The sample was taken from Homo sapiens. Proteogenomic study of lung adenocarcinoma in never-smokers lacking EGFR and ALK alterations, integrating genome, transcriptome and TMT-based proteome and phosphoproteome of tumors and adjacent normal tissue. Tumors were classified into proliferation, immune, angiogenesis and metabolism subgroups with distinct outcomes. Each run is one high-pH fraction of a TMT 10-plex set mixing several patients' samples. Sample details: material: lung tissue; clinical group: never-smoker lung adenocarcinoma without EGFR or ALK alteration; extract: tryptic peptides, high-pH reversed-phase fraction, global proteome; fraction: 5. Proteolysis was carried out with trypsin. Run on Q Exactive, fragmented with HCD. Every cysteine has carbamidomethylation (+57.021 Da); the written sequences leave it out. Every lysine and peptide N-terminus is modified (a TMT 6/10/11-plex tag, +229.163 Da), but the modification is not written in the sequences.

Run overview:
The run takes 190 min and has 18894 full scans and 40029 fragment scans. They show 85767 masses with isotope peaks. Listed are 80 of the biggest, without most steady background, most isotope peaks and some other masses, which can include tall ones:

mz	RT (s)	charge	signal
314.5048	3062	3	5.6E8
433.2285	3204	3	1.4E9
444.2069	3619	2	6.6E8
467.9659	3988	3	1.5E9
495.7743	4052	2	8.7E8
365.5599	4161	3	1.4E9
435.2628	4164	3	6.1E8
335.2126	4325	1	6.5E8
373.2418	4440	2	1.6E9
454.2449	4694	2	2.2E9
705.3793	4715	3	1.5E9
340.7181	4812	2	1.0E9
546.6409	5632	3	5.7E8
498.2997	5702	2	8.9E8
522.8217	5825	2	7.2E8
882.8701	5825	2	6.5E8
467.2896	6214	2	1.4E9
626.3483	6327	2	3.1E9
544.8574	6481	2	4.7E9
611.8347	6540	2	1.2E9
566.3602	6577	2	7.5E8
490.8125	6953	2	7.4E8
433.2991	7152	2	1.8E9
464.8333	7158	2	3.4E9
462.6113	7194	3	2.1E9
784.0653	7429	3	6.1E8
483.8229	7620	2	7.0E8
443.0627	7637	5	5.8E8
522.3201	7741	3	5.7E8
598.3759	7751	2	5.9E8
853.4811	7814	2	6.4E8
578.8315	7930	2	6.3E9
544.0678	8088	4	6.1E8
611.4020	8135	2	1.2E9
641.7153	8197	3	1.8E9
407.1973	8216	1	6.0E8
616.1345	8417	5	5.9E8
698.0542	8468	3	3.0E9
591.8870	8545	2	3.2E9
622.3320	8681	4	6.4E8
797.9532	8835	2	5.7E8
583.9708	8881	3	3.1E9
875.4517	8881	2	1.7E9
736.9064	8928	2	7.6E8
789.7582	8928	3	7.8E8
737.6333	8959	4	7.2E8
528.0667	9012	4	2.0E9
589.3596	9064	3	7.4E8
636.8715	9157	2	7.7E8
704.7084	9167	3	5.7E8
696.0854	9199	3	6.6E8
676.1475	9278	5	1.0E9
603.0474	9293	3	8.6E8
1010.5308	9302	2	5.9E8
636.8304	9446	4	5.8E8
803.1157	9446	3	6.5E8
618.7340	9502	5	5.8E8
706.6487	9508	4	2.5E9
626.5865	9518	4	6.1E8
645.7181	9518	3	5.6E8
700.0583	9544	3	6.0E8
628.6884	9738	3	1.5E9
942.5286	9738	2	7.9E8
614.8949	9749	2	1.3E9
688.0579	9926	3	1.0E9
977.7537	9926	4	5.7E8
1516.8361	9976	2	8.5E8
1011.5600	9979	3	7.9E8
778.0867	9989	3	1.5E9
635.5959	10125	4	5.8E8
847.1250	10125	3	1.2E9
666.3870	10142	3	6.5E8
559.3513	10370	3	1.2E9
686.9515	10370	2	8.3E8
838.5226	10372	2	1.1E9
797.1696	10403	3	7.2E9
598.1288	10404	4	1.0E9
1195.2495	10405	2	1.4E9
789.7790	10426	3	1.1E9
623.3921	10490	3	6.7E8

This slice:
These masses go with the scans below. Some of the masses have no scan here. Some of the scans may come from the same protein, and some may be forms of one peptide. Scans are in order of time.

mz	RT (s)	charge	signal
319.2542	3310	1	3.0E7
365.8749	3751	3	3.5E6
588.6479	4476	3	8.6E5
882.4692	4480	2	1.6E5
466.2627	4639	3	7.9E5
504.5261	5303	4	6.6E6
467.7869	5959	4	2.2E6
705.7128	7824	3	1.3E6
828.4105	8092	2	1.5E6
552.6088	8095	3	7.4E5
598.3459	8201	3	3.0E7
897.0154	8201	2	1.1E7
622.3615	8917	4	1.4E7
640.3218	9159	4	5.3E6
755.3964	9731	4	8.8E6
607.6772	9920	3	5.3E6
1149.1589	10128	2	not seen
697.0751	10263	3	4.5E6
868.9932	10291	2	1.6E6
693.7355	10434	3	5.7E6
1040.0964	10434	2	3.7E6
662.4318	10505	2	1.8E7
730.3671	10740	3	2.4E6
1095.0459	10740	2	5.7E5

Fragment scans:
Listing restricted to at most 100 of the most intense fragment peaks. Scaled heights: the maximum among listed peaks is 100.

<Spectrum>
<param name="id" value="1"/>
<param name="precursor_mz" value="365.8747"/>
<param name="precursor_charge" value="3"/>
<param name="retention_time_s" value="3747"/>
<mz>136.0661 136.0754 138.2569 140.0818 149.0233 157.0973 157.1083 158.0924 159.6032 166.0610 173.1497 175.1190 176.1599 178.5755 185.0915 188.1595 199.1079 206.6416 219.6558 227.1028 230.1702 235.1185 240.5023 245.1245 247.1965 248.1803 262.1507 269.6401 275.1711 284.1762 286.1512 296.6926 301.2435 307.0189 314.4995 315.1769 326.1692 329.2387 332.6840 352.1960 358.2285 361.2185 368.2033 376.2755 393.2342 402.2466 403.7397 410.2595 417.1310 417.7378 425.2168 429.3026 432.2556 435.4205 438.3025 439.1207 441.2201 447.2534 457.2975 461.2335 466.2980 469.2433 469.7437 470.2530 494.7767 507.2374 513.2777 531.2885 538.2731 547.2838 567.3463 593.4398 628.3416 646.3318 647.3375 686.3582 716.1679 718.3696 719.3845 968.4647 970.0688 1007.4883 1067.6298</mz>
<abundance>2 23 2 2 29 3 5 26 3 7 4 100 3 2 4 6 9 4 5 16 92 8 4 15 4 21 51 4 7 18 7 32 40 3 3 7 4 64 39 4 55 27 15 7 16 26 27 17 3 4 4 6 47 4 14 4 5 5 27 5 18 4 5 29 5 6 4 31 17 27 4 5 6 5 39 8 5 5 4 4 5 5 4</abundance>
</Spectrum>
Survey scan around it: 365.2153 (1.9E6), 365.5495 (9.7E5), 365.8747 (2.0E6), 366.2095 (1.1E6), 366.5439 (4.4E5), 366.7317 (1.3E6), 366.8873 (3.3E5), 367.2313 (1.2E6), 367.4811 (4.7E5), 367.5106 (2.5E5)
Candidate: YRDAVSR
Reliability: almost certain, 99%
Protein: Tetratricopeptide repeat protein 9C (TTC9C, Q8N5M4)
Fragment assignments: 175.1190 is y1+, 230.1702 is whole tag, 262.1507 is y2+, 432.2556 is y4+, 647.3375 is b3-NH3+, 332.6840 is b3++, 547.2838 is y5+, 361.2185 is y3+, 158.0924 is y1-NH3+, 136.0754 is Y immonium, 393.2342 is b1+, 368.2033 is b4++, 245.1245 is y2-NH3+, 686.3582 is y6-NH3+, 275.1711 is b2++, 718.3696 is b4-NH3+, 157.1083 is y1-H2O+, 352.1960 is y6++, 417.7378 is b5++

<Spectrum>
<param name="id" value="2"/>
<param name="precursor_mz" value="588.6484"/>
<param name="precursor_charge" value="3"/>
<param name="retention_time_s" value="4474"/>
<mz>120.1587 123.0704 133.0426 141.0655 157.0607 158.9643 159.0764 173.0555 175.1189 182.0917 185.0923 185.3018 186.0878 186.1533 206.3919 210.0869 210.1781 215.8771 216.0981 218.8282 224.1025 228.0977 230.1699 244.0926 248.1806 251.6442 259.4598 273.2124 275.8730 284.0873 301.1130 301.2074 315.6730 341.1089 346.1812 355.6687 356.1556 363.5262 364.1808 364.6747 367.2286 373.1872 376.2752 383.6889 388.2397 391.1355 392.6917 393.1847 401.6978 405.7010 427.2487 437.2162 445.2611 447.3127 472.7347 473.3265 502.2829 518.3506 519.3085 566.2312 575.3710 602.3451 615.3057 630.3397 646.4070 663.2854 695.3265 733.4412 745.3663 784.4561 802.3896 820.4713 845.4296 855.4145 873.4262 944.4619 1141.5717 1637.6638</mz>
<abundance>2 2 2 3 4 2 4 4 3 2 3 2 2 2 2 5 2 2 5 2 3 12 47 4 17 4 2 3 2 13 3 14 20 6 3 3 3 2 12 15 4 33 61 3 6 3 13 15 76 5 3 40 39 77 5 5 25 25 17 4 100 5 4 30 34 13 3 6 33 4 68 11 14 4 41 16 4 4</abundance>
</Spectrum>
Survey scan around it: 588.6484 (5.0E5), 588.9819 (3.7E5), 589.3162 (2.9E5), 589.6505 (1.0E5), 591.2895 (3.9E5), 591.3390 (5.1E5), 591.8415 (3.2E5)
Candidate: ASGGQDGAASSAGAAK
Reliability: almost certain, 99%
Protein: Nucleolar pre-ribosomal-associated protein 1 (URB1, O60287)
Fragment assignments: 575.3710 is y4+, 447.3127 is y2+, 802.3896 is b7+, 376.2752 is y1+, 230.1699 is whole tag, 873.4262 is b8+, 445.2611 is b3+, 646.4070 is y5+, 745.3663 is b6+, 630.3397 is b5+, 518.3506 is y3+, 502.2829 is b4+, 944.4619 is b9+, 301.2074 is b1+, 845.4296 is a8+, 820.4713 is y7+, 388.2397 is b2+, 733.4412 is y6+, 602.3451 is a5+, 216.0981 is internal SAG, 159.0764 is internal AS, 855.4145 is b8-H2O+, 244.0926 is internal QD, 173.0555 is internal DG, 273.2124 is a1+, 301.1130 is internal GQD, 427.2487 is b3-H2O+, 141.0655 is internal AS-H2O, 186.0878 is internal GQ

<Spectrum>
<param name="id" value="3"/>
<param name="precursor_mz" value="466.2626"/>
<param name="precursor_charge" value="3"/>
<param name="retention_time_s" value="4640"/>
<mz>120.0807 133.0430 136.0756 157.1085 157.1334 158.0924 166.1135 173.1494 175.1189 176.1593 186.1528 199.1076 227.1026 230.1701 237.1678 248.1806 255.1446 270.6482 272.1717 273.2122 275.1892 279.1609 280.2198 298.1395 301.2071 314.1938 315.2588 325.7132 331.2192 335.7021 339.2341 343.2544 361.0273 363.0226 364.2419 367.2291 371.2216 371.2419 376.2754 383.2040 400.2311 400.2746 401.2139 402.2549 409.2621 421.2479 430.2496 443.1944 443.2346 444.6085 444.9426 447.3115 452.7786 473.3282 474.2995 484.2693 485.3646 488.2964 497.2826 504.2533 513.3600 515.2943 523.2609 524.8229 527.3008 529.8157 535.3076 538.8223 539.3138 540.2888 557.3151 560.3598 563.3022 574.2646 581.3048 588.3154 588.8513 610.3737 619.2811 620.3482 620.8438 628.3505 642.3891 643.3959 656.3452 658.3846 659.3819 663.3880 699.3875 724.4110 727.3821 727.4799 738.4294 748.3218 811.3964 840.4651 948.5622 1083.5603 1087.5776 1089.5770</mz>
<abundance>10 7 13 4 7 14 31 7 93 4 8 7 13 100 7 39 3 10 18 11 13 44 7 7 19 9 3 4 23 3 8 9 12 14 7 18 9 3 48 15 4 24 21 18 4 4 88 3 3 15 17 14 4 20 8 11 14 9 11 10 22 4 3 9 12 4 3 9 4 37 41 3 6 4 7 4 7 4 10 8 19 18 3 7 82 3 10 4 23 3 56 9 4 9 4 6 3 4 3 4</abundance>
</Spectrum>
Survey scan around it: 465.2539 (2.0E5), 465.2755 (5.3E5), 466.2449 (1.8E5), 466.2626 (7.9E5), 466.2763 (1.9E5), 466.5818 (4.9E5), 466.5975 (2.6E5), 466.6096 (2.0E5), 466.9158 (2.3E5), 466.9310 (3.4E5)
Candidate: AEPEAIPERR
Reliability: almost certain, 99%
Protein: BLOC-2 complex member HPS3 (HPS3, Q969F9)
Fragment assignments: 230.1701 is whole tag, 175.1189 is y1+, 430.2496 is b2+, 656.3452 is b4+, 727.3821 is b5+, 279.1609 is y4++, 557.3151 is y4+, 540.2888 is y4-NH3+, 166.1135 is y2++, 331.2192 is y2+, 699.3875 is a5+, 301.2071 is b1+, 628.3505 is a4+, 402.2549 is a2+, 383.2040 is internal PER, 158.0924 is y1-NH3+, 227.1026 is internal EP, 527.3008 is b3+, 273.2122 is a1+, 484.2693 is y8++, 270.6482 is y4-NH3++, 314.1938 is y2-NH3+, 371.2216 is y6++, 199.1076 is internal EP-CO, 298.1395 is internal PEA, 840.4651 is b6+, 157.1085 is y1-H2O+, 724.4110 is y6-NH3+, 443.2346 is y3-NH3+, 335.7021 is y5++

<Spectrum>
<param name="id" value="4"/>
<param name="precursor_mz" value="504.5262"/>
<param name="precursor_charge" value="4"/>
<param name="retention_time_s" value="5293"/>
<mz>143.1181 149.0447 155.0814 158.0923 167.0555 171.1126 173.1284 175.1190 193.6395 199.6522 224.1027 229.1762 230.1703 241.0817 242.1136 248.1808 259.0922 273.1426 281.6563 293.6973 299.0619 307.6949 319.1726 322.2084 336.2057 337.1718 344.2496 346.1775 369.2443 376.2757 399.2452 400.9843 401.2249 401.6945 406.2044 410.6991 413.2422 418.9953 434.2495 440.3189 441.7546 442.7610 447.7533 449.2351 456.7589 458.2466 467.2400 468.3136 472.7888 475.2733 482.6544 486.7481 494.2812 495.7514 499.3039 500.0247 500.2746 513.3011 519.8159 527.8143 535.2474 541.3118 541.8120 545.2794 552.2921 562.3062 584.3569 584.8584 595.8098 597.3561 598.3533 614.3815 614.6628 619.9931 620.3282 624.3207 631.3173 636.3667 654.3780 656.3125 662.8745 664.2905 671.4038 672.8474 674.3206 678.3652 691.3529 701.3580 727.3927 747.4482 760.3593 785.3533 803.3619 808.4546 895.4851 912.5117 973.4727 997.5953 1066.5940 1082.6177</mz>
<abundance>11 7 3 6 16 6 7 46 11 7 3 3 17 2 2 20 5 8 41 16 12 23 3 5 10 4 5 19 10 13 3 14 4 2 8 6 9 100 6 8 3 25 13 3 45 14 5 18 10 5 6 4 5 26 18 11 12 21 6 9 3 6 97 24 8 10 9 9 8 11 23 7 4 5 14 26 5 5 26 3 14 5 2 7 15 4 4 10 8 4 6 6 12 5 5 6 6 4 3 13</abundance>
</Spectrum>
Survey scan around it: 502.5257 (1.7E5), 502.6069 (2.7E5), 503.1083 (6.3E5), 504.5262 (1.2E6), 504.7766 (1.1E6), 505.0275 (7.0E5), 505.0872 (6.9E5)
Candidate: RVEGPGSLGLEESGSRR
Reliability: almost certain, 99%
Protein: Nuclear inhibitor of protein phosphatase 1 (PPP1R8, Q12972)
Fragment assignments: 541.8120 is b9++, 175.1190 is y1+, 456.7589 is b7++, 281.6563 is y5++, 654.3780 is b4-NH3+, 495.7514 is y9++, 624.3207 is y12++, 545.2794 is y5-NH3+, 598.3533 is b10++, 307.6949 is b3++, 513.3011 is b8++, 346.1775 is y6++, 468.3136 is b2-NH3+, 230.1703 is whole tag, 674.3206 is y6-NH3+, 458.2466 is y4-NH3+, 662.8745 is b11++, 447.7533 is b7-H2O++, 1082.6177 is b9+, 803.3619 is y7-NH3+, 500.2746 is precursor-NH3++++, 597.3561 is b3-NH3+, 500.0247 is precursor-H2O++++, 143.1181 is internal LG-CO, 193.6395 is b1++, 336.2057 is b4++, 562.3062 is y5+, 701.3580 is y14++, 413.2422 is b6++, 595.8098 is y11++, 727.3927 is b12++, 552.2921 is y10++, 273.1426 is y5-NH3++, 614.3815 is b3+, 672.8474 is y13++, 973.4727 is y9-NH3+, 158.0923 is y1-NH3+, 171.1126 is internal LG, 912.5117 is b7+, 410.6991 is y7++, 475.2733 is y4+, 808.4546 is b6-NH3+, 895.4851 is b7-NH3+, 467.2400 is y8++, 259.0922 is internal EE, 486.7481 is y9-H2O++, 401.2249 is y3-NH3+, 337.1718 is y6-H2O++, 691.3529 is y6+, 155.0814 is internal GP, 224.1027 is internal PGS-H2O, 241.0817 is internal EE-H2O, 671.4038 is b4+, 242.1136 is internal PGS, 401.6945 is y7-H2O++

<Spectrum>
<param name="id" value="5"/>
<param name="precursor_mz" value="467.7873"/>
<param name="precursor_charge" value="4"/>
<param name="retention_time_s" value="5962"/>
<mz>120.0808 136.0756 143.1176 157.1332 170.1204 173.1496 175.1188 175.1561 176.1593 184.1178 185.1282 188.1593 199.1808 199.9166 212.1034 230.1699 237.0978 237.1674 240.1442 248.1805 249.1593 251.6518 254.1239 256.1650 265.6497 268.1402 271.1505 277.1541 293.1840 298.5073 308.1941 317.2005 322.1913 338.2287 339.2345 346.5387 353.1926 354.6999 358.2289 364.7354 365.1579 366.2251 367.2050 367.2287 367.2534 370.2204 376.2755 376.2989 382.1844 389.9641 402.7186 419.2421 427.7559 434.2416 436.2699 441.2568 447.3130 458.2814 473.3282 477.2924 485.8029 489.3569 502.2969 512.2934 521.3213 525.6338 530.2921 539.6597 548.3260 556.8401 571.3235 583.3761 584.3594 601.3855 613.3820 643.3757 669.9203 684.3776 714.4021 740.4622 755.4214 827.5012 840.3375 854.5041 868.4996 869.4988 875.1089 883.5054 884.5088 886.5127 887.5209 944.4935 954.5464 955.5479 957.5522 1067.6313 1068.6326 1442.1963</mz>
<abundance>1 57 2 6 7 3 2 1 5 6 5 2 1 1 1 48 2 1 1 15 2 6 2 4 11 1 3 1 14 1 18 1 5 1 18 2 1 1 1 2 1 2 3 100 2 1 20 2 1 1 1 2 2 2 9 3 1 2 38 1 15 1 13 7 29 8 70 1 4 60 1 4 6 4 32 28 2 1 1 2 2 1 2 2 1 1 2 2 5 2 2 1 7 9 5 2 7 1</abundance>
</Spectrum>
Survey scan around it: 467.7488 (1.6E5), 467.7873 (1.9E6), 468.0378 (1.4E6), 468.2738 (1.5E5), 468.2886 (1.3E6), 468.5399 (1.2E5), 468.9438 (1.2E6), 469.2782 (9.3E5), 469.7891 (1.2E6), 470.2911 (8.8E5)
Candidate: HYLLAAVNRQPK
Reliability: almost certain, 99%
Protein: Tetratricopeptide repeat protein 9C (TTC9C, Q8N5M4)
Fragment assignments: 367.2287 is b1+, 530.2921 is b2+, 556.8401 is y8++, 136.0756 is Y immonium, 230.1699 is whole tag, 473.3282 is y2+, 613.3820 is y9++, 521.3213 is y7++, 643.3757 is b3+, 376.2755 is y1+, 339.2345 is a1+, 485.8029 is y6++, 502.2969 is a2+, 265.6497 is b2++, 436.2699 is y5++, 184.1178 is b1++, 157.1332 is internal LA-CO, 584.3594 is y3-NH3+, 322.1913 is b3++, 185.1282 is internal LA, 256.1650 is internal LAA, 583.3761 is y3-H2O+, 601.3855 is y3+, 548.3260 is y8-NH3++, 441.2568 is internal AVNR, 271.1505 is internal NR, 854.5041 is y5-NH3+, 249.1593 is internal YL-CO, 427.7559 is y5-NH3++, 740.4622 is y4-NH3+, 669.9203 is y10++, 477.2924 is y6-NH3++, 237.1674 is y2++, 827.5012 is b5+, 277.1541 is internal YL, 370.2204 is internal VNR

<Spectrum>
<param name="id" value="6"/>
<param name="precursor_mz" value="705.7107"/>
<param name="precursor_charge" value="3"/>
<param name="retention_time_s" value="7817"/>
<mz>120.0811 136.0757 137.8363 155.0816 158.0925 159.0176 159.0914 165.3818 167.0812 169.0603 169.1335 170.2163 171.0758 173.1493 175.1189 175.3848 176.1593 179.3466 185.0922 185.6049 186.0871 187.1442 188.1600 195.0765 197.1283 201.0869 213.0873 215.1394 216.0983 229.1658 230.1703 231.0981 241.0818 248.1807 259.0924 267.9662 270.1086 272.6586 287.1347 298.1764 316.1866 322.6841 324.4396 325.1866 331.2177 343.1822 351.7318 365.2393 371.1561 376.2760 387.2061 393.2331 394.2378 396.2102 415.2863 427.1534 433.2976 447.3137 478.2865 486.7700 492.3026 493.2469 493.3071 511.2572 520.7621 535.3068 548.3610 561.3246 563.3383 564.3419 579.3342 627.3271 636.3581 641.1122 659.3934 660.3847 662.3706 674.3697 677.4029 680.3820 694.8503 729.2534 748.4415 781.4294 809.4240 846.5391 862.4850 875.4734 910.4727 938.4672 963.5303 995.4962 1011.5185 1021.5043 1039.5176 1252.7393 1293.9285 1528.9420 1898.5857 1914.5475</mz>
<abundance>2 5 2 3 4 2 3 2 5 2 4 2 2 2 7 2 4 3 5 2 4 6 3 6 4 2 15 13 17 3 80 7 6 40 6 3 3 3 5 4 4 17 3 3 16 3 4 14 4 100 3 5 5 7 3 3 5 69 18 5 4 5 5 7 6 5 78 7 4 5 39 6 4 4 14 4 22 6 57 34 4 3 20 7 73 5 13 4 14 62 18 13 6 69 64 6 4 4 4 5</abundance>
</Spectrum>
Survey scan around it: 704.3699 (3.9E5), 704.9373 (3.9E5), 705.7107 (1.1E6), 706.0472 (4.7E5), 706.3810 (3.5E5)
Candidate: TFTTQ[+0.9840]ETITNAETAK
Reliability: almost certain, 99%
Protein: Glucose-6-phosphate isomerase (GPI, P06744)
Fragment assignments: 376.2760 is y1+, 230.1703 is whole tag, 548.3610 is y3+, 809.4240 is b5+, 1021.5043 is b7-H2O+, 447.3137 is y2+, 1039.5176 is b7+, 938.4672 is b6+, 677.4029 is y4+, 579.3342 is b3+, 680.3820 is b4+, 662.3706 is b4-H2O+, 748.4415 is y5+, 963.5303 is y7+, 478.2865 is b2+, 216.0983 is internal TN, 331.2177 is b1+, 213.0873 is internal TQ[+0.9840]-H2O, 910.4727 is a6+, 659.3934 is y4-H2O+, 862.4850 is y6+, 215.1394 is internal TI, 781.4294 is a5+, 561.3246 is b3-H2O+, 231.0981 is internal TQ[+0.9840], 1011.5185 is a7+, 259.0924 is internal Q[+0.9840]E, 241.0818 is internal Q[+0.9840]E-H2O, 187.1442 is internal TI-CO, 287.1347 is internal TNA, 197.1283 is internal TI-H2O, 298.1764 is internal TIT-H2O, 158.0925 is internal NA-CO, 316.1866 is internal TIT, 186.0871 is internal NA, 120.0811 is F immonium, 201.0869 is internal AE

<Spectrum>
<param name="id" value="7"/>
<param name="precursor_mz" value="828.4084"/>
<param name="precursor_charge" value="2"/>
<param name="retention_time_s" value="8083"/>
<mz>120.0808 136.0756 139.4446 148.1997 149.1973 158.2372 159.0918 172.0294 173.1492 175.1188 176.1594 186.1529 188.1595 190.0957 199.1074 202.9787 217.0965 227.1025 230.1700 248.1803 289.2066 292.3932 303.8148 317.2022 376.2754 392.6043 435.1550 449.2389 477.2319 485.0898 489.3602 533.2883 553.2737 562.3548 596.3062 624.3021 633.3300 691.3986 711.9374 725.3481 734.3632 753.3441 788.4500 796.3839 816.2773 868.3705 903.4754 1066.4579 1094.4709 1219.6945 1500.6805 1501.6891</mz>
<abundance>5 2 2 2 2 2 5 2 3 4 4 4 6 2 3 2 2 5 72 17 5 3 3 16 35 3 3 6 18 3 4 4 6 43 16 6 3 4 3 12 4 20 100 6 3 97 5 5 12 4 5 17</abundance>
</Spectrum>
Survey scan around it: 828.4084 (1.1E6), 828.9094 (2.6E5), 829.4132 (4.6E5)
Candidate: SCFEDPEWK
Reliability: almost certain, 99%
Protein: Myb-binding protein 1A (MYBBP1A, Q9BQG0)
Fragment assignments: 788.4500 is y4+, 868.3705 is b5+, 230.1700 is whole tag, 562.3548 is y2+, 376.2754 is y1+, 753.3441 is b4+, 477.2319 is b2+, 596.3062 is a3+, 317.2022 is b1+, 1094.4709 is b7+, 725.3481 is a4+, 449.2389 is a2+, 624.3021 is b3+, 227.1025 is internal PE, 289.2066 is a1+, 903.4754 is y5+, 120.0808 is F immonium, 159.0918 is W immonium, 691.3986 is y3+, 199.1074 is internal PE-CO

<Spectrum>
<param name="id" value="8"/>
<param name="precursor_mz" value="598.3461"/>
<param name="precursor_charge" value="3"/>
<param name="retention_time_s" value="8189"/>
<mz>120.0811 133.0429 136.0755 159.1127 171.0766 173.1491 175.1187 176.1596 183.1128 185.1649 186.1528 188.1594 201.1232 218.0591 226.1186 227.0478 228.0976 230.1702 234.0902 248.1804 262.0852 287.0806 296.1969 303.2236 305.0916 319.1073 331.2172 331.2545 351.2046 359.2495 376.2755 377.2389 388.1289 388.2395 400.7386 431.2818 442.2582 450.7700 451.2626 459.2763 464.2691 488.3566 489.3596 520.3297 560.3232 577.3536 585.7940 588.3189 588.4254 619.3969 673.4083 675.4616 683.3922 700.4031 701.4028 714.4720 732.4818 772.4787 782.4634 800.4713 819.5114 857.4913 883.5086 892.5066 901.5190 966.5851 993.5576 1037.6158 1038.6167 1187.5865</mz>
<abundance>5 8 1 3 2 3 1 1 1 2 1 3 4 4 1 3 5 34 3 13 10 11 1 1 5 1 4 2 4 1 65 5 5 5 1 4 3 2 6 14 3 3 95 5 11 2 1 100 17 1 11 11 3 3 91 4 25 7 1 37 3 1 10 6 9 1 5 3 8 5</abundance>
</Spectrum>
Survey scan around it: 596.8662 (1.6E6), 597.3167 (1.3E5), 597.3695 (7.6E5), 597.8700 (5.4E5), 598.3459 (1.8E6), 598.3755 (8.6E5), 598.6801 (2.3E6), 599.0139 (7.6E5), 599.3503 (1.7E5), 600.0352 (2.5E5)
Candidate: TGAELVTCGSVLK
Reliability: almost certain, 99%
Protein: Stromal cell-derived factor 2-like protein 1 (SDF2L1, Q9HCN8)
Fragment assignments: 588.3189 is b4+, 489.3596 is y2+, 701.4028 is b5+, 376.2755 is y1+, 800.4713 is b6+, 230.1702 is whole tag, 732.4818 is y5+, 588.4254 is y3+, 459.2763 is b3+, 675.4616 is y4+, 287.0806 is internal CGS-H2O, 560.3232 is a4+, 673.4083 is a5+, 883.5086 is b7-H2O+, 262.0852 is internal TC, 901.5190 is b7+, 133.0429 is C(cam) immonium, 772.4787 is a6+, 892.5066 is y6+, 388.2395 is b2+, 993.5576 is y7+, 1187.5865 is b10-H2O+, 305.0916 is internal CGS, 714.4720 is y5-H2O+, 218.0591 is internal CG, 431.2818 is a3+, 201.1232 is internal VT, 331.2172 is b1+, 234.0902 is internal TC-CO, 683.3922 is b5-H2O+, 782.4634 is b6-H2O+, 303.2236 is a1+, 319.1073 is internal TCG, 183.1128 is internal VT-H2O, 359.2495 is y1-NH3+

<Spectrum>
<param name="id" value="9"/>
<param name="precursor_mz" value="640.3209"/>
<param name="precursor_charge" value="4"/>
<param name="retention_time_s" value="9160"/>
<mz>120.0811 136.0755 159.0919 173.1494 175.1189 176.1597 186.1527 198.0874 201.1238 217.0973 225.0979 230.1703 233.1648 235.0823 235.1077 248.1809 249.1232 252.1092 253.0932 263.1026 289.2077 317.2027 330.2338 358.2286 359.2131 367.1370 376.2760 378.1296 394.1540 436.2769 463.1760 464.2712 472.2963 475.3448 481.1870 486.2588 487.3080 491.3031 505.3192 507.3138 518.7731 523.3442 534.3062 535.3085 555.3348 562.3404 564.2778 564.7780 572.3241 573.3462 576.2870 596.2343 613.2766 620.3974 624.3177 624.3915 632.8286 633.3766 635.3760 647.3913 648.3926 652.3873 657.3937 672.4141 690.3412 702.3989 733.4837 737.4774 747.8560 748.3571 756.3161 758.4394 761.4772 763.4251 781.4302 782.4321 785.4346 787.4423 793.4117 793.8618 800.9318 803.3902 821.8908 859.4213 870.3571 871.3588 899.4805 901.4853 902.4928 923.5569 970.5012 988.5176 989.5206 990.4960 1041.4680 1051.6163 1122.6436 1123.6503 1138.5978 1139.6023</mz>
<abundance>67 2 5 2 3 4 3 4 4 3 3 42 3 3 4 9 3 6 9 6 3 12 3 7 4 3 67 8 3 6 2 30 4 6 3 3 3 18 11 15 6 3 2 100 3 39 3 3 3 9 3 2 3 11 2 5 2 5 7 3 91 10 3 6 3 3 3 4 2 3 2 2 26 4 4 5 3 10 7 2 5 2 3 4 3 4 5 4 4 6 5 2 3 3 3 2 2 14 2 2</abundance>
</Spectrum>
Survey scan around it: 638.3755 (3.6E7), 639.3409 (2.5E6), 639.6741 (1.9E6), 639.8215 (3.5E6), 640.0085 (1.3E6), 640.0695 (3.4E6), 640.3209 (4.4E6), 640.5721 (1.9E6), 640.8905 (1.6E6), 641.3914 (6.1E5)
Candidate: SFALLFDDIDHNM[+15.9949]CAADK isolated at M+1
Reliability: almost certain, 98%
Protein: Protein O-GlcNAcase (OGA, O60502)
Fragment assignments: 535.3085 is b3+, 648.3926 is b4+, 376.2760 is y1+, 120.0811 is F immonium, 230.1703 is whole tag, 562.3404 is y3+, 464.2712 is b2+, 761.4772 is b5+, 491.3031 is y2+, 507.3138 is a3+, 317.2027 is b1+, 620.3974 is a4+, 253.0932 is internal DH, 378.1296 is internal FDD, 793.4117 is y5+, 436.2769 is a2+, 252.1092 is internal HN, 263.1026 is internal FD, 633.3766 is y4+, 235.1077 is internal FD-CO, 367.1370 is internal DHN, 225.0979 is internal DH-CO, 733.4837 is a5+, 289.2077 is a1+, 1139.6023 is b8+ iso1, 1138.5978 is b8+

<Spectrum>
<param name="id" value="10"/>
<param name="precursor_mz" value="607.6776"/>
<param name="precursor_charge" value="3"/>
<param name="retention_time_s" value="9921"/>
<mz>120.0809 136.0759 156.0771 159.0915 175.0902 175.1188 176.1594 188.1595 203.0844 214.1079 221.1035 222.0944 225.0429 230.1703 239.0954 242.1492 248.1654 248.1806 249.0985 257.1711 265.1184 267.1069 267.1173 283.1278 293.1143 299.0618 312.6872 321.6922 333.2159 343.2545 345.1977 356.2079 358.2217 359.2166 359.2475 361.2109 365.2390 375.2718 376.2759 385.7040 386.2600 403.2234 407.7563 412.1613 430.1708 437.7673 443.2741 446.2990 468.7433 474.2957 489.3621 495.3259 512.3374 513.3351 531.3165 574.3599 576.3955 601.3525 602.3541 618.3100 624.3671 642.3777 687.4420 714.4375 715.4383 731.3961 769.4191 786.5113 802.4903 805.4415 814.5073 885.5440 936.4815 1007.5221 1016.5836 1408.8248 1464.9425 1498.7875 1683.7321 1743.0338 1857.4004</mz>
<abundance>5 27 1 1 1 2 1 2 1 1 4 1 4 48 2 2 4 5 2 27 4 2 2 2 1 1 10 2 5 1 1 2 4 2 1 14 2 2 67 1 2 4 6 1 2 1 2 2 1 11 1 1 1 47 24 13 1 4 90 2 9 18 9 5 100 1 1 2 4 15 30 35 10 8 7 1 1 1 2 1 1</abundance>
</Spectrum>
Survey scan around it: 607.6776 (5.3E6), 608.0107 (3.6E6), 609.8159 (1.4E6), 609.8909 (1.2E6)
Candidate: MLGALVAMYEHK
Reliability: almost certain, 99%
Protein: Glucose-6-phosphate isomerase (GPI, P06744)
Fragment assignments: 715.4383 is b5+, 602.3541 is b4+, 376.2759 is y1+, 230.1703 is whole tag, 513.3351 is y2+, 885.5440 is b7+, 814.5073 is b6+, 257.1711 is y2++, 136.0759 is Y immonium, 531.3165 is b3+, 642.3777 is y3+, 805.4415 is y4+, 361.2109 is b1+, 574.3599 is a4+, 474.2957 is b2+, 312.6872 is y3-H2O++, 936.4815 is y5+, 687.4420 is a5+, 624.3671 is y3-H2O+, 1007.5221 is y6+, 1016.5836 is b8+, 333.2159 is a1+, 265.1184 is internal YE-CO, 403.2234 is y4++, 249.0985 is internal EH-H2O, 786.5113 is a6+, 321.6922 is y3++, 267.1069 is internal EH, 242.1492 is internal LGA, 446.2990 is a2+, 430.1708 is internal YEH, 468.7433 is y5++, 412.1613 is internal YEH-H2O, 293.1143 is internal YE, 495.3259 is y2-H2O+, 359.2475 is y1-NH3+, 175.0902 is internal AM-CO, 203.0844 is internal AM

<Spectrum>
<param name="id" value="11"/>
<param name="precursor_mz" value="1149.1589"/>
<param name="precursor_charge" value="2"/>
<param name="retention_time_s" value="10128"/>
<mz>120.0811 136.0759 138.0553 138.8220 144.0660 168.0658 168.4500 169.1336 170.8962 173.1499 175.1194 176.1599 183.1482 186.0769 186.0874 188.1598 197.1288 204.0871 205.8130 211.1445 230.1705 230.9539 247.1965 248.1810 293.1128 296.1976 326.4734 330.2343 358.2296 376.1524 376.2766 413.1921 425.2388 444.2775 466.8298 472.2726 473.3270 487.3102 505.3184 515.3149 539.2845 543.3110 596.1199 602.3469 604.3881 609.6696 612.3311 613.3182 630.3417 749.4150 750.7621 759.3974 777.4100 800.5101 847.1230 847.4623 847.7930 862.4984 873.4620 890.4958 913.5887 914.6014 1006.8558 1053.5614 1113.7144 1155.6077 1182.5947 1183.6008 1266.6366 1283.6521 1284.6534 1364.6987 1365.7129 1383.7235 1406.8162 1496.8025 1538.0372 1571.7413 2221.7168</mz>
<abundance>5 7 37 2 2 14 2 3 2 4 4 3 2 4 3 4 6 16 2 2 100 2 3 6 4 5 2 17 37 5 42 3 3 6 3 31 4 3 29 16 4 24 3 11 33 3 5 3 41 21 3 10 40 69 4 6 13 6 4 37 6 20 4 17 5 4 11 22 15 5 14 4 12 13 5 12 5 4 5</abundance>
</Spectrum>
Candidate: QNASFLYETVLPVVEK isolated at M+2
Reliability: almost certain, 99%
Protein: Exocyst complex component 8 (EXOC8, Q8IYI6)
Fragment assignments: 230.1705 is whole tag, 800.5101 is y5+, 376.2766 is y1+, 630.3417 is b4+, 777.4100 is b5+, 890.4958 is b6+, 358.2296 is b1+, 604.3881 is y3+, 472.2726 is b2+, 505.3184 is y2+, 543.3110 is b3+, 1183.6008 is b8+ iso1, 749.4150 is a5+, 1053.5614 is b7+, 330.2343 is a1+, 515.3149 is a3+, 1284.6534 is b9+ iso1, 1365.7129 is b10-H2O+ iso1, 1182.5947 is b8+, 602.3469 is a4+, 759.3974 is b5-H2O+, 136.0759 is Y immonium, 913.5887 is y6+, 444.2775 is a2+, 197.1288 is internal PV, 862.4984 is a6+, 296.1976 is internal PVV, 612.3311 is b4-H2O+, 1283.6521 is b9+, 120.0811 is F immonium, 1113.7144 is y8+, 1364.6987 is b10-H2O+, 293.1128 is internal YE, 873.4620 is b6-NH3+, 487.3102 is y2-H2O+, 425.2388 is internal PVVE, 613.3182 is b4-NH3+, 169.1336 is internal PV-CO, 186.0874 is internal NA, 183.1482 is internal LP-CO, 211.1445 is internal LP

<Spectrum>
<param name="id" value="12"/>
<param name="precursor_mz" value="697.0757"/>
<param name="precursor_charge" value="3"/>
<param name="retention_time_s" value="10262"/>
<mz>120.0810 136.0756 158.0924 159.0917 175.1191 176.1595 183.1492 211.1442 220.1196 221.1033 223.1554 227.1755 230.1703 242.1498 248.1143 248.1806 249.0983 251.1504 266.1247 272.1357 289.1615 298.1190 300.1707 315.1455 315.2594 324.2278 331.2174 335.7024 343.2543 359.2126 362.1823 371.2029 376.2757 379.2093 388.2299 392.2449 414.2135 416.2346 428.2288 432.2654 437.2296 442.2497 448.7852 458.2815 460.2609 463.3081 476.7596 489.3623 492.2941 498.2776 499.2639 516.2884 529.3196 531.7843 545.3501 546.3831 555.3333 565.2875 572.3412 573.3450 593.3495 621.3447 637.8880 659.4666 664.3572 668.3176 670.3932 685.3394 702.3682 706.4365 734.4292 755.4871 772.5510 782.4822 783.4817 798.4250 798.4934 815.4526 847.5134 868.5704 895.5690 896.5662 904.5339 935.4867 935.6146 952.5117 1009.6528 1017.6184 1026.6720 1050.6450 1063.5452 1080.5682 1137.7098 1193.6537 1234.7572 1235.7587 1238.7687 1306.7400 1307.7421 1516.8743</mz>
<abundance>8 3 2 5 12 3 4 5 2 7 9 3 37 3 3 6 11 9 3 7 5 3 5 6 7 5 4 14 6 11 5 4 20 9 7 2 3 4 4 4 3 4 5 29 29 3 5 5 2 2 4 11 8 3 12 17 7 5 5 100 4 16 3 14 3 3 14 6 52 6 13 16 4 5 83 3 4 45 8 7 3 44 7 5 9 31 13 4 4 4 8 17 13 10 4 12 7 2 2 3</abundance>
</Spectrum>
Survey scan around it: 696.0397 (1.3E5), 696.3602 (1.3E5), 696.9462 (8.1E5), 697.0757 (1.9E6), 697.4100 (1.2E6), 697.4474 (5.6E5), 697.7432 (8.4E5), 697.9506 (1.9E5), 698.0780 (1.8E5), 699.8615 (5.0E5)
Candidate: ETLPLLLQHLWQVNR
Reliability: almost certain, 99%
Protein: MMS19 nucleotide excision repair protein homolog (MMS19, Q96T76)
Fragment assignments: 573.3450 is b3+, 783.4817 is b5+, 702.3682 is y5+, 815.4526 is y6+, 896.5662 is b6+, 230.1703 is whole tag, 952.5117 is y7+, 460.2609 is b2+, 1080.5682 is y8+, 755.4871 is a5+, 670.3932 is b4+, 1009.6528 is b7+, 1137.7098 is b8+, 175.1191 is y1+, 545.3501 is a3+, 516.2884 is y4+, 359.2126 is b1+, 1193.6537 is y9+, 251.1504 is internal HL, 379.2093 is internal LQH, 223.1554 is internal HL-CO, 1063.5452 is y8-NH3+, 555.3333 is b3-H2O+, 388.2299 is y3+, 272.1357 is y2-NH3+, 868.5704 is a6+, 315.1455 is internal WQ, 685.3394 is y5-NH3+, 300.1707 is internal LW, 159.0917 is W immonium, 565.2875 is internal QHLW, 935.4867 is y7-NH3+, 324.2278 is internal LPL, 476.7596 is y7++, 289.1615 is y2+, 211.1442 is internal LP, 428.2288 is internal LWQ, 371.2029 is y3-NH3+, 442.2497 is b2-H2O+, 183.1492 is internal LP-CO, 499.2639 is y4-NH3+, 331.2174 is a1+, 432.2654 is a2+, 637.8880 is b9++, 1516.8743 is y12+, 798.4250 is y6-NH3+, 437.2296 is internal HLW, 414.2135 is internal WQV, 227.1755 is internal LL, 242.1498 is internal LQ, 266.1247 is internal QH, 158.0924 is y1-NH3+, 1307.7421 is y10+ iso1, 1306.7400 is y10+, 498.2776 is y4-H2O+, 492.2941 is internal LLQH

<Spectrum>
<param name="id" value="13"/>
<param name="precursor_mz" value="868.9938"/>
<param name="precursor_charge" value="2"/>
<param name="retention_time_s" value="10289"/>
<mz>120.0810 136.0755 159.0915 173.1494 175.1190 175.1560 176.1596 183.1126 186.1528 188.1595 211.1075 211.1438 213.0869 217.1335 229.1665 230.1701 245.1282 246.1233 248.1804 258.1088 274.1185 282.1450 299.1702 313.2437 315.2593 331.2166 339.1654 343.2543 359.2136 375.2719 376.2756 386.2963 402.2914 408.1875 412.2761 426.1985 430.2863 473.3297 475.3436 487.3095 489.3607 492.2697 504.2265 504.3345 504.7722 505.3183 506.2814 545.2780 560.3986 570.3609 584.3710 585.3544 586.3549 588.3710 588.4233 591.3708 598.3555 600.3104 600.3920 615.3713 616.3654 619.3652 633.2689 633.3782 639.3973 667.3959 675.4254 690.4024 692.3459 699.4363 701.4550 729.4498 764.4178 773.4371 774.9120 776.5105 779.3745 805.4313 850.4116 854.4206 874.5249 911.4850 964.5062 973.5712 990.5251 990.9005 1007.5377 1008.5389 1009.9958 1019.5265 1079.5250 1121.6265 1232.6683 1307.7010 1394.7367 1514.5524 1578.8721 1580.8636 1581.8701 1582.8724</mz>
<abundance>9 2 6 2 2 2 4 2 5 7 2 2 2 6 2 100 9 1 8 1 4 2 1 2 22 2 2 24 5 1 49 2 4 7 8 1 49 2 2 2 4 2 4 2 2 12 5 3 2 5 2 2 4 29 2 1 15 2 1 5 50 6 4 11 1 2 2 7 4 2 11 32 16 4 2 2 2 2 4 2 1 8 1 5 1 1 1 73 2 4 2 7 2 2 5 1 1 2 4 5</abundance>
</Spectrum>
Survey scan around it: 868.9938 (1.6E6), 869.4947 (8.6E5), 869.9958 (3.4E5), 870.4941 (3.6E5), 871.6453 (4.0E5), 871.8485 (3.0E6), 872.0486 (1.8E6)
Candidate: ISWIPFMQEK
Reliability: almost certain, 99%
Protein: Protein O-GlcNAcase (OGA, O60502)
Fragment assignments: 230.1701 is whole tag, 1008.5389 is y6+, 616.3654 is b3+, 376.2756 is y1+, 430.2863 is b2+, 729.4498 is b4+, 588.3710 is a3+, 343.2543 is b1+, 315.2593 is a1+, 764.4178 is y4+, 598.3555 is b3-H2O+, 505.3183 is y2+, 633.3782 is y3+, 701.4550 is a4+, 120.0810 is F immonium, 245.1282 is internal PF, 412.2761 is b2-H2O+, 911.4850 is y5+, 1121.6265 is y7+, 217.1335 is internal PF-CO, 159.0915 is W immonium, 973.5712 is b6+, 1394.7367 is y9+, 615.3713 is y3-H2O+, 504.2265 is internal PFMQ, 274.1185 is internal SW, 633.2689 is internal PFMQE, 402.2914 is a2+, 211.1438 is internal IP, 504.7722 is y6++, 487.3095 is y2-H2O+, 1307.7010 is y8+, 1232.6683 is b8+, 990.5251 is y6-H2O+, 246.1233 is internal SW-CO, 258.1088 is internal QE
Likely co-fragmented peptide: EFLALASSSLLK, charge 2, m/z 869.03; its peaks: 489.3607 is y2+, 506.2814 is b2+, 619.3652 is b3+, 690.4024 is b4+, 776.5105 is y5+, 874.5249 is b6+

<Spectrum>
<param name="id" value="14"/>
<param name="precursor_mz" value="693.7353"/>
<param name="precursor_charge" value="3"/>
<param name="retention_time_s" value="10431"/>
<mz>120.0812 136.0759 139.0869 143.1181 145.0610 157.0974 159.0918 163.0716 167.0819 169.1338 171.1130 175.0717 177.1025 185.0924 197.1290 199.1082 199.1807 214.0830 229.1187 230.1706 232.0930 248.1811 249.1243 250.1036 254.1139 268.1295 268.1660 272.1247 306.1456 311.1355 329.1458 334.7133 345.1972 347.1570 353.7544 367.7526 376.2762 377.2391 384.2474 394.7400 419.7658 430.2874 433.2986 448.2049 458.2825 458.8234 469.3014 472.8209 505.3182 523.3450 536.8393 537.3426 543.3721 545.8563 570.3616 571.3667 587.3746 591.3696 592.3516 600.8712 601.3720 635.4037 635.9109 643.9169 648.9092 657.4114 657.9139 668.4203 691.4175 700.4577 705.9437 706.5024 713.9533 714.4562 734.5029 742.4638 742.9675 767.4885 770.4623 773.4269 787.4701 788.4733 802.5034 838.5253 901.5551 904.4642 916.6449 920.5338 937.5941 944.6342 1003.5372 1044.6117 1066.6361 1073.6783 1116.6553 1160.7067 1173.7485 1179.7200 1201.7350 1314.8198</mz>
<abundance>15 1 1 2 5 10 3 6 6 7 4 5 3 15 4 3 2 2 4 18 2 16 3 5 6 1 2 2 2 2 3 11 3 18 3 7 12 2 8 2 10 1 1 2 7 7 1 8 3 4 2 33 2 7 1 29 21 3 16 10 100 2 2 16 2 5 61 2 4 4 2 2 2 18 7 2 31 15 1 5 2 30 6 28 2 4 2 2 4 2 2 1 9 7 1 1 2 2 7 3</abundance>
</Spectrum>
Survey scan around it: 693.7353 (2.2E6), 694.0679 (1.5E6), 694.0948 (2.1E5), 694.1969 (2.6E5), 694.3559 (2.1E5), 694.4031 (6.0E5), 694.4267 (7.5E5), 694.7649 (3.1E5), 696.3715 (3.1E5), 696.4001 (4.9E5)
Candidate: FKPIEQLLGFTPSSG
Reliability: almost certain, 99%
Protein: Anaphase-promoting complex subunit 16 (ANAPC16, Q96DE5)
Fragment assignments: 601.3720 is b6++, 657.9139 is b7++, 537.3426 is b5++, 742.9675 is b9++, 230.1706 is whole tag, 714.4562 is b8++, 347.1570 is y4+, 120.0812 is F immonium, 185.0924 is internal PS, 157.0974 is internal PS-CO, 472.8209 is b4++, 734.5029 is b2+, 1201.7350 is b6+, 367.7526 is b2++, 1073.6783 is b5+, 163.0716 is y2+, 254.1139 is internal PSS-H2O, 167.0819 is internal PS-H2O, 145.0610 is y2-H2O+, 250.1036 is y3+, 175.0717 is internal SS, 171.1130 is internal LG, 199.1082 is internal TP, 1314.8198 is b7+, 329.1458 is y4-H2O+, 249.1243 is internal FT, 448.2049 is y5+, 706.5024 is a2+, 377.2391 is b1+, 944.6342 is b4+, 306.1456 is internal GFT, 648.9092 is b7-H2O++, 232.0930 is y3-H2O+, 705.9437 is b8-NH3++, 143.1181 is internal LG-CO, 272.1247 is internal PSS, 916.6449 is a4+, 1173.7485 is a6+

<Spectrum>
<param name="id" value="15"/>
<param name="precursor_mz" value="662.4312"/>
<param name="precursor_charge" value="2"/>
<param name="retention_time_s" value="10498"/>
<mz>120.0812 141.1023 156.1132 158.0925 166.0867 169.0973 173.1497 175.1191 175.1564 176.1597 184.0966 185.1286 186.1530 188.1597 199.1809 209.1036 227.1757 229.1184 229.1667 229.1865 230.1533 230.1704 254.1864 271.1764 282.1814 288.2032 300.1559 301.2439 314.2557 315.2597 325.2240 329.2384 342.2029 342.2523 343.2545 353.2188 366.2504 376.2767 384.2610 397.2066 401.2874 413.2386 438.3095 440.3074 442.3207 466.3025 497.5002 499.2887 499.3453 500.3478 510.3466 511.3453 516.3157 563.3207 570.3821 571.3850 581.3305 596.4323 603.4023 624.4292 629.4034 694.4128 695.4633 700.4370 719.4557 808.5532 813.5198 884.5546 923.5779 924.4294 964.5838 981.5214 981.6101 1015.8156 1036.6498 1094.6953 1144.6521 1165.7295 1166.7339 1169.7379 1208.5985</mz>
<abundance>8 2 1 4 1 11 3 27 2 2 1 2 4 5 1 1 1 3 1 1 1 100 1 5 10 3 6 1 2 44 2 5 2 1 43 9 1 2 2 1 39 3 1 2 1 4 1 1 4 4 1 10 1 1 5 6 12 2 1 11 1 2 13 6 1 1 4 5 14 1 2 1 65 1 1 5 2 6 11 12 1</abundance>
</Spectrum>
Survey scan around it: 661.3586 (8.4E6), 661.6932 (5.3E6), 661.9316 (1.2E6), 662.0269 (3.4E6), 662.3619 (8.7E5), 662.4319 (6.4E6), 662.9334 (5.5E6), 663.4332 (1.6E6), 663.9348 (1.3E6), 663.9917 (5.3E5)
Candidate: LPAIALDLLR
Reliability: almost certain, 99%
Protein: Myb-binding protein 1A (MYBBP1A, Q9BQG0)
Fragment assignments: 230.1704 is whole tag, 981.6101 is y9+, 315.2597 is a1+, 343.2545 is b1+, 401.2874 is y3+, 175.1191 is y1+, 923.5779 is b7+, 695.4633 is b5+, 581.3305 is internal PAIALD, 624.4292 is b4+, 169.0973 is internal PA, 511.3453 is b3+, 282.1814 is internal PAI, 353.2188 is internal PAIA, 700.4370 is y6+, 300.1559 is internal ALD, 271.1764 is y2-NH3+, 884.5546 is y8+, 158.0925 is y1-NH3+, 466.3025 is internal PAIAL, 813.5198 is y7+, 229.1184 is internal LD, 288.2032 is y2+, 413.2386 is internal IALD, 342.2029 is internal LDL, 440.3074 is b2+, 185.1286 is internal AI, 964.5838 is y9-NH3+, 141.1023 is internal PA-CO, 384.2610 is y3-NH3+, 596.4323 is a4+, 516.3157 is y4+, 808.5532 is b6+, 199.1809 is internal LL-CO, 499.2887 is y4-NH3+, 629.4034 is y5+, 227.1757 is internal LL

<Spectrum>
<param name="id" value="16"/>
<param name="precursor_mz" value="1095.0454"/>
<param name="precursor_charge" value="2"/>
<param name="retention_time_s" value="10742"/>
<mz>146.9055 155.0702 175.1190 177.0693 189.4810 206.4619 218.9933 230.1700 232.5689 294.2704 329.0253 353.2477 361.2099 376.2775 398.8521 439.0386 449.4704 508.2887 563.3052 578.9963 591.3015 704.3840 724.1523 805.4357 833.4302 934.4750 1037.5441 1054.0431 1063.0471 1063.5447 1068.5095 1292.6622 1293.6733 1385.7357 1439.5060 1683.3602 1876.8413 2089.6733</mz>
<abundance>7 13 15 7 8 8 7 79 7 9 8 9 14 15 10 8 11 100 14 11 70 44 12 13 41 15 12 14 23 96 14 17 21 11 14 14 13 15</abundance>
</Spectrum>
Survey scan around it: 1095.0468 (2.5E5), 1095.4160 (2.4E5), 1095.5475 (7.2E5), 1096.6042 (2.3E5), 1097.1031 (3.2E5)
Candidate: MTELETAM[+15.9949]GMIIDVFSR
Reliability: highly likely, 95%
Protein: Protein S100-P (S100P, P25815)
Fragment assignments: 508.2887 is y4+, 230.1700 is whole tag, 591.3015 is b3+, 704.3840 is b4+, 833.4302 is b5+, 1063.0471 is precursor-CH4SO++, 1293.6733 is y12-CH4SO+ iso1, 1292.6622 is y12-CH4SO+, 934.4750 is b6+, 175.1190 is y1+, 563.3052 is a3+, 361.2099 is b1+, 805.4357 is a5+, 1037.5441 is y9+

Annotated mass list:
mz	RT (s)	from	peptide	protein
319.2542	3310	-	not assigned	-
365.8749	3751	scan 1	YRDAVSR	TTC9C
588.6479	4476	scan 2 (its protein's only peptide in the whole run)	ASGGQDGAASSAGAAK	URB1 (rests on one peptide)
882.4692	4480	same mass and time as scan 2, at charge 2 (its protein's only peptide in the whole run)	ASGGQDGAASSAGAAK	URB1 (rests on one peptide)
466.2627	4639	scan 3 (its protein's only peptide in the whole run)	AEPEAIPERR	HPS3 (rests on one peptide)
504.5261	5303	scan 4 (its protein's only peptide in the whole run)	RVEGPGSLGLEESGSRR	PPP1R8 (rests on one peptide)
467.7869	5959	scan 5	HYLLAAVNRQPK	TTC9C
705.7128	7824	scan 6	TFTTQ[+0.9840]ETITNAETAK	GPI
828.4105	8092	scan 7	SCFEDPEWK	MYBBP1A
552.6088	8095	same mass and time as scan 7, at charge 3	SCFEDPEWK	MYBBP1A
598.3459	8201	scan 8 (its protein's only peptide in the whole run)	TGAELVTCGSVLK	SDF2L1 (rests on one peptide)
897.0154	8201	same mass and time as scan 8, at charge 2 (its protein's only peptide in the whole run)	TGAELVTCGSVLK	SDF2L1 (rests on one peptide)
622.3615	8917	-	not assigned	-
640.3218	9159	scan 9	SFALLFDDIDHNM[+15.9949]CAADK isolated at M+1	OGA
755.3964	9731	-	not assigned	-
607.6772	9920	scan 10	MLGALVAMYEHK	GPI
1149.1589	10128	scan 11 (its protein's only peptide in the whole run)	QNASFLYETVLPVVEK isolated at M+2	EXOC8 (rests on one peptide)
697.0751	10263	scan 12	ETLPLLLQHLWQVNR	MMS19
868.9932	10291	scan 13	ISWIPFMQEK	OGA
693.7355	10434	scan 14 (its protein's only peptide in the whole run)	FKPIEQLLGFTPSSG	ANAPC16 (rests on one peptide)
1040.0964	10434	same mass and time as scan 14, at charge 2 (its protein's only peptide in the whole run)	FKPIEQLLGFTPSSG	ANAPC16 (rests on one peptide)
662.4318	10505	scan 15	LPAIALDLLR	MYBBP1A
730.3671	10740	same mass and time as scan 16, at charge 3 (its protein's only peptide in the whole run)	MTELETAM[+15.9949]GMIIDVFSR	S100P (rests on one peptide)
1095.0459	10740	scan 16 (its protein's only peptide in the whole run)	MTELETAM[+15.9949]GMIIDVFSR	S100P (rests on one peptide)

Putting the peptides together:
- Scans 1 and 5: 2 peptides of Tetratricopeptide repeat protein 9C (TTC9C, Q8N5M4). These scans cover residues 24-30 and 129-140 of its 171 residues.
- Scans 6 and 10: 2 peptides of Glucose-6-phosphate isomerase (GPI, P06744). These scans cover residues 212-226 and 486-497 of its 558 residues.
- Scans 7 and 15: 2 peptides of Myb-binding protein 1A (MYBBP1A, Q9BQG0). These scans cover residues 264-273 and 1045-1053 of its 1328 residues.
- Scans 9 and 13: 2 peptides of Protein O-GlcNAcase (OGA, O60502). These scans cover residues 168-185 and 795-804 of its 916 residues.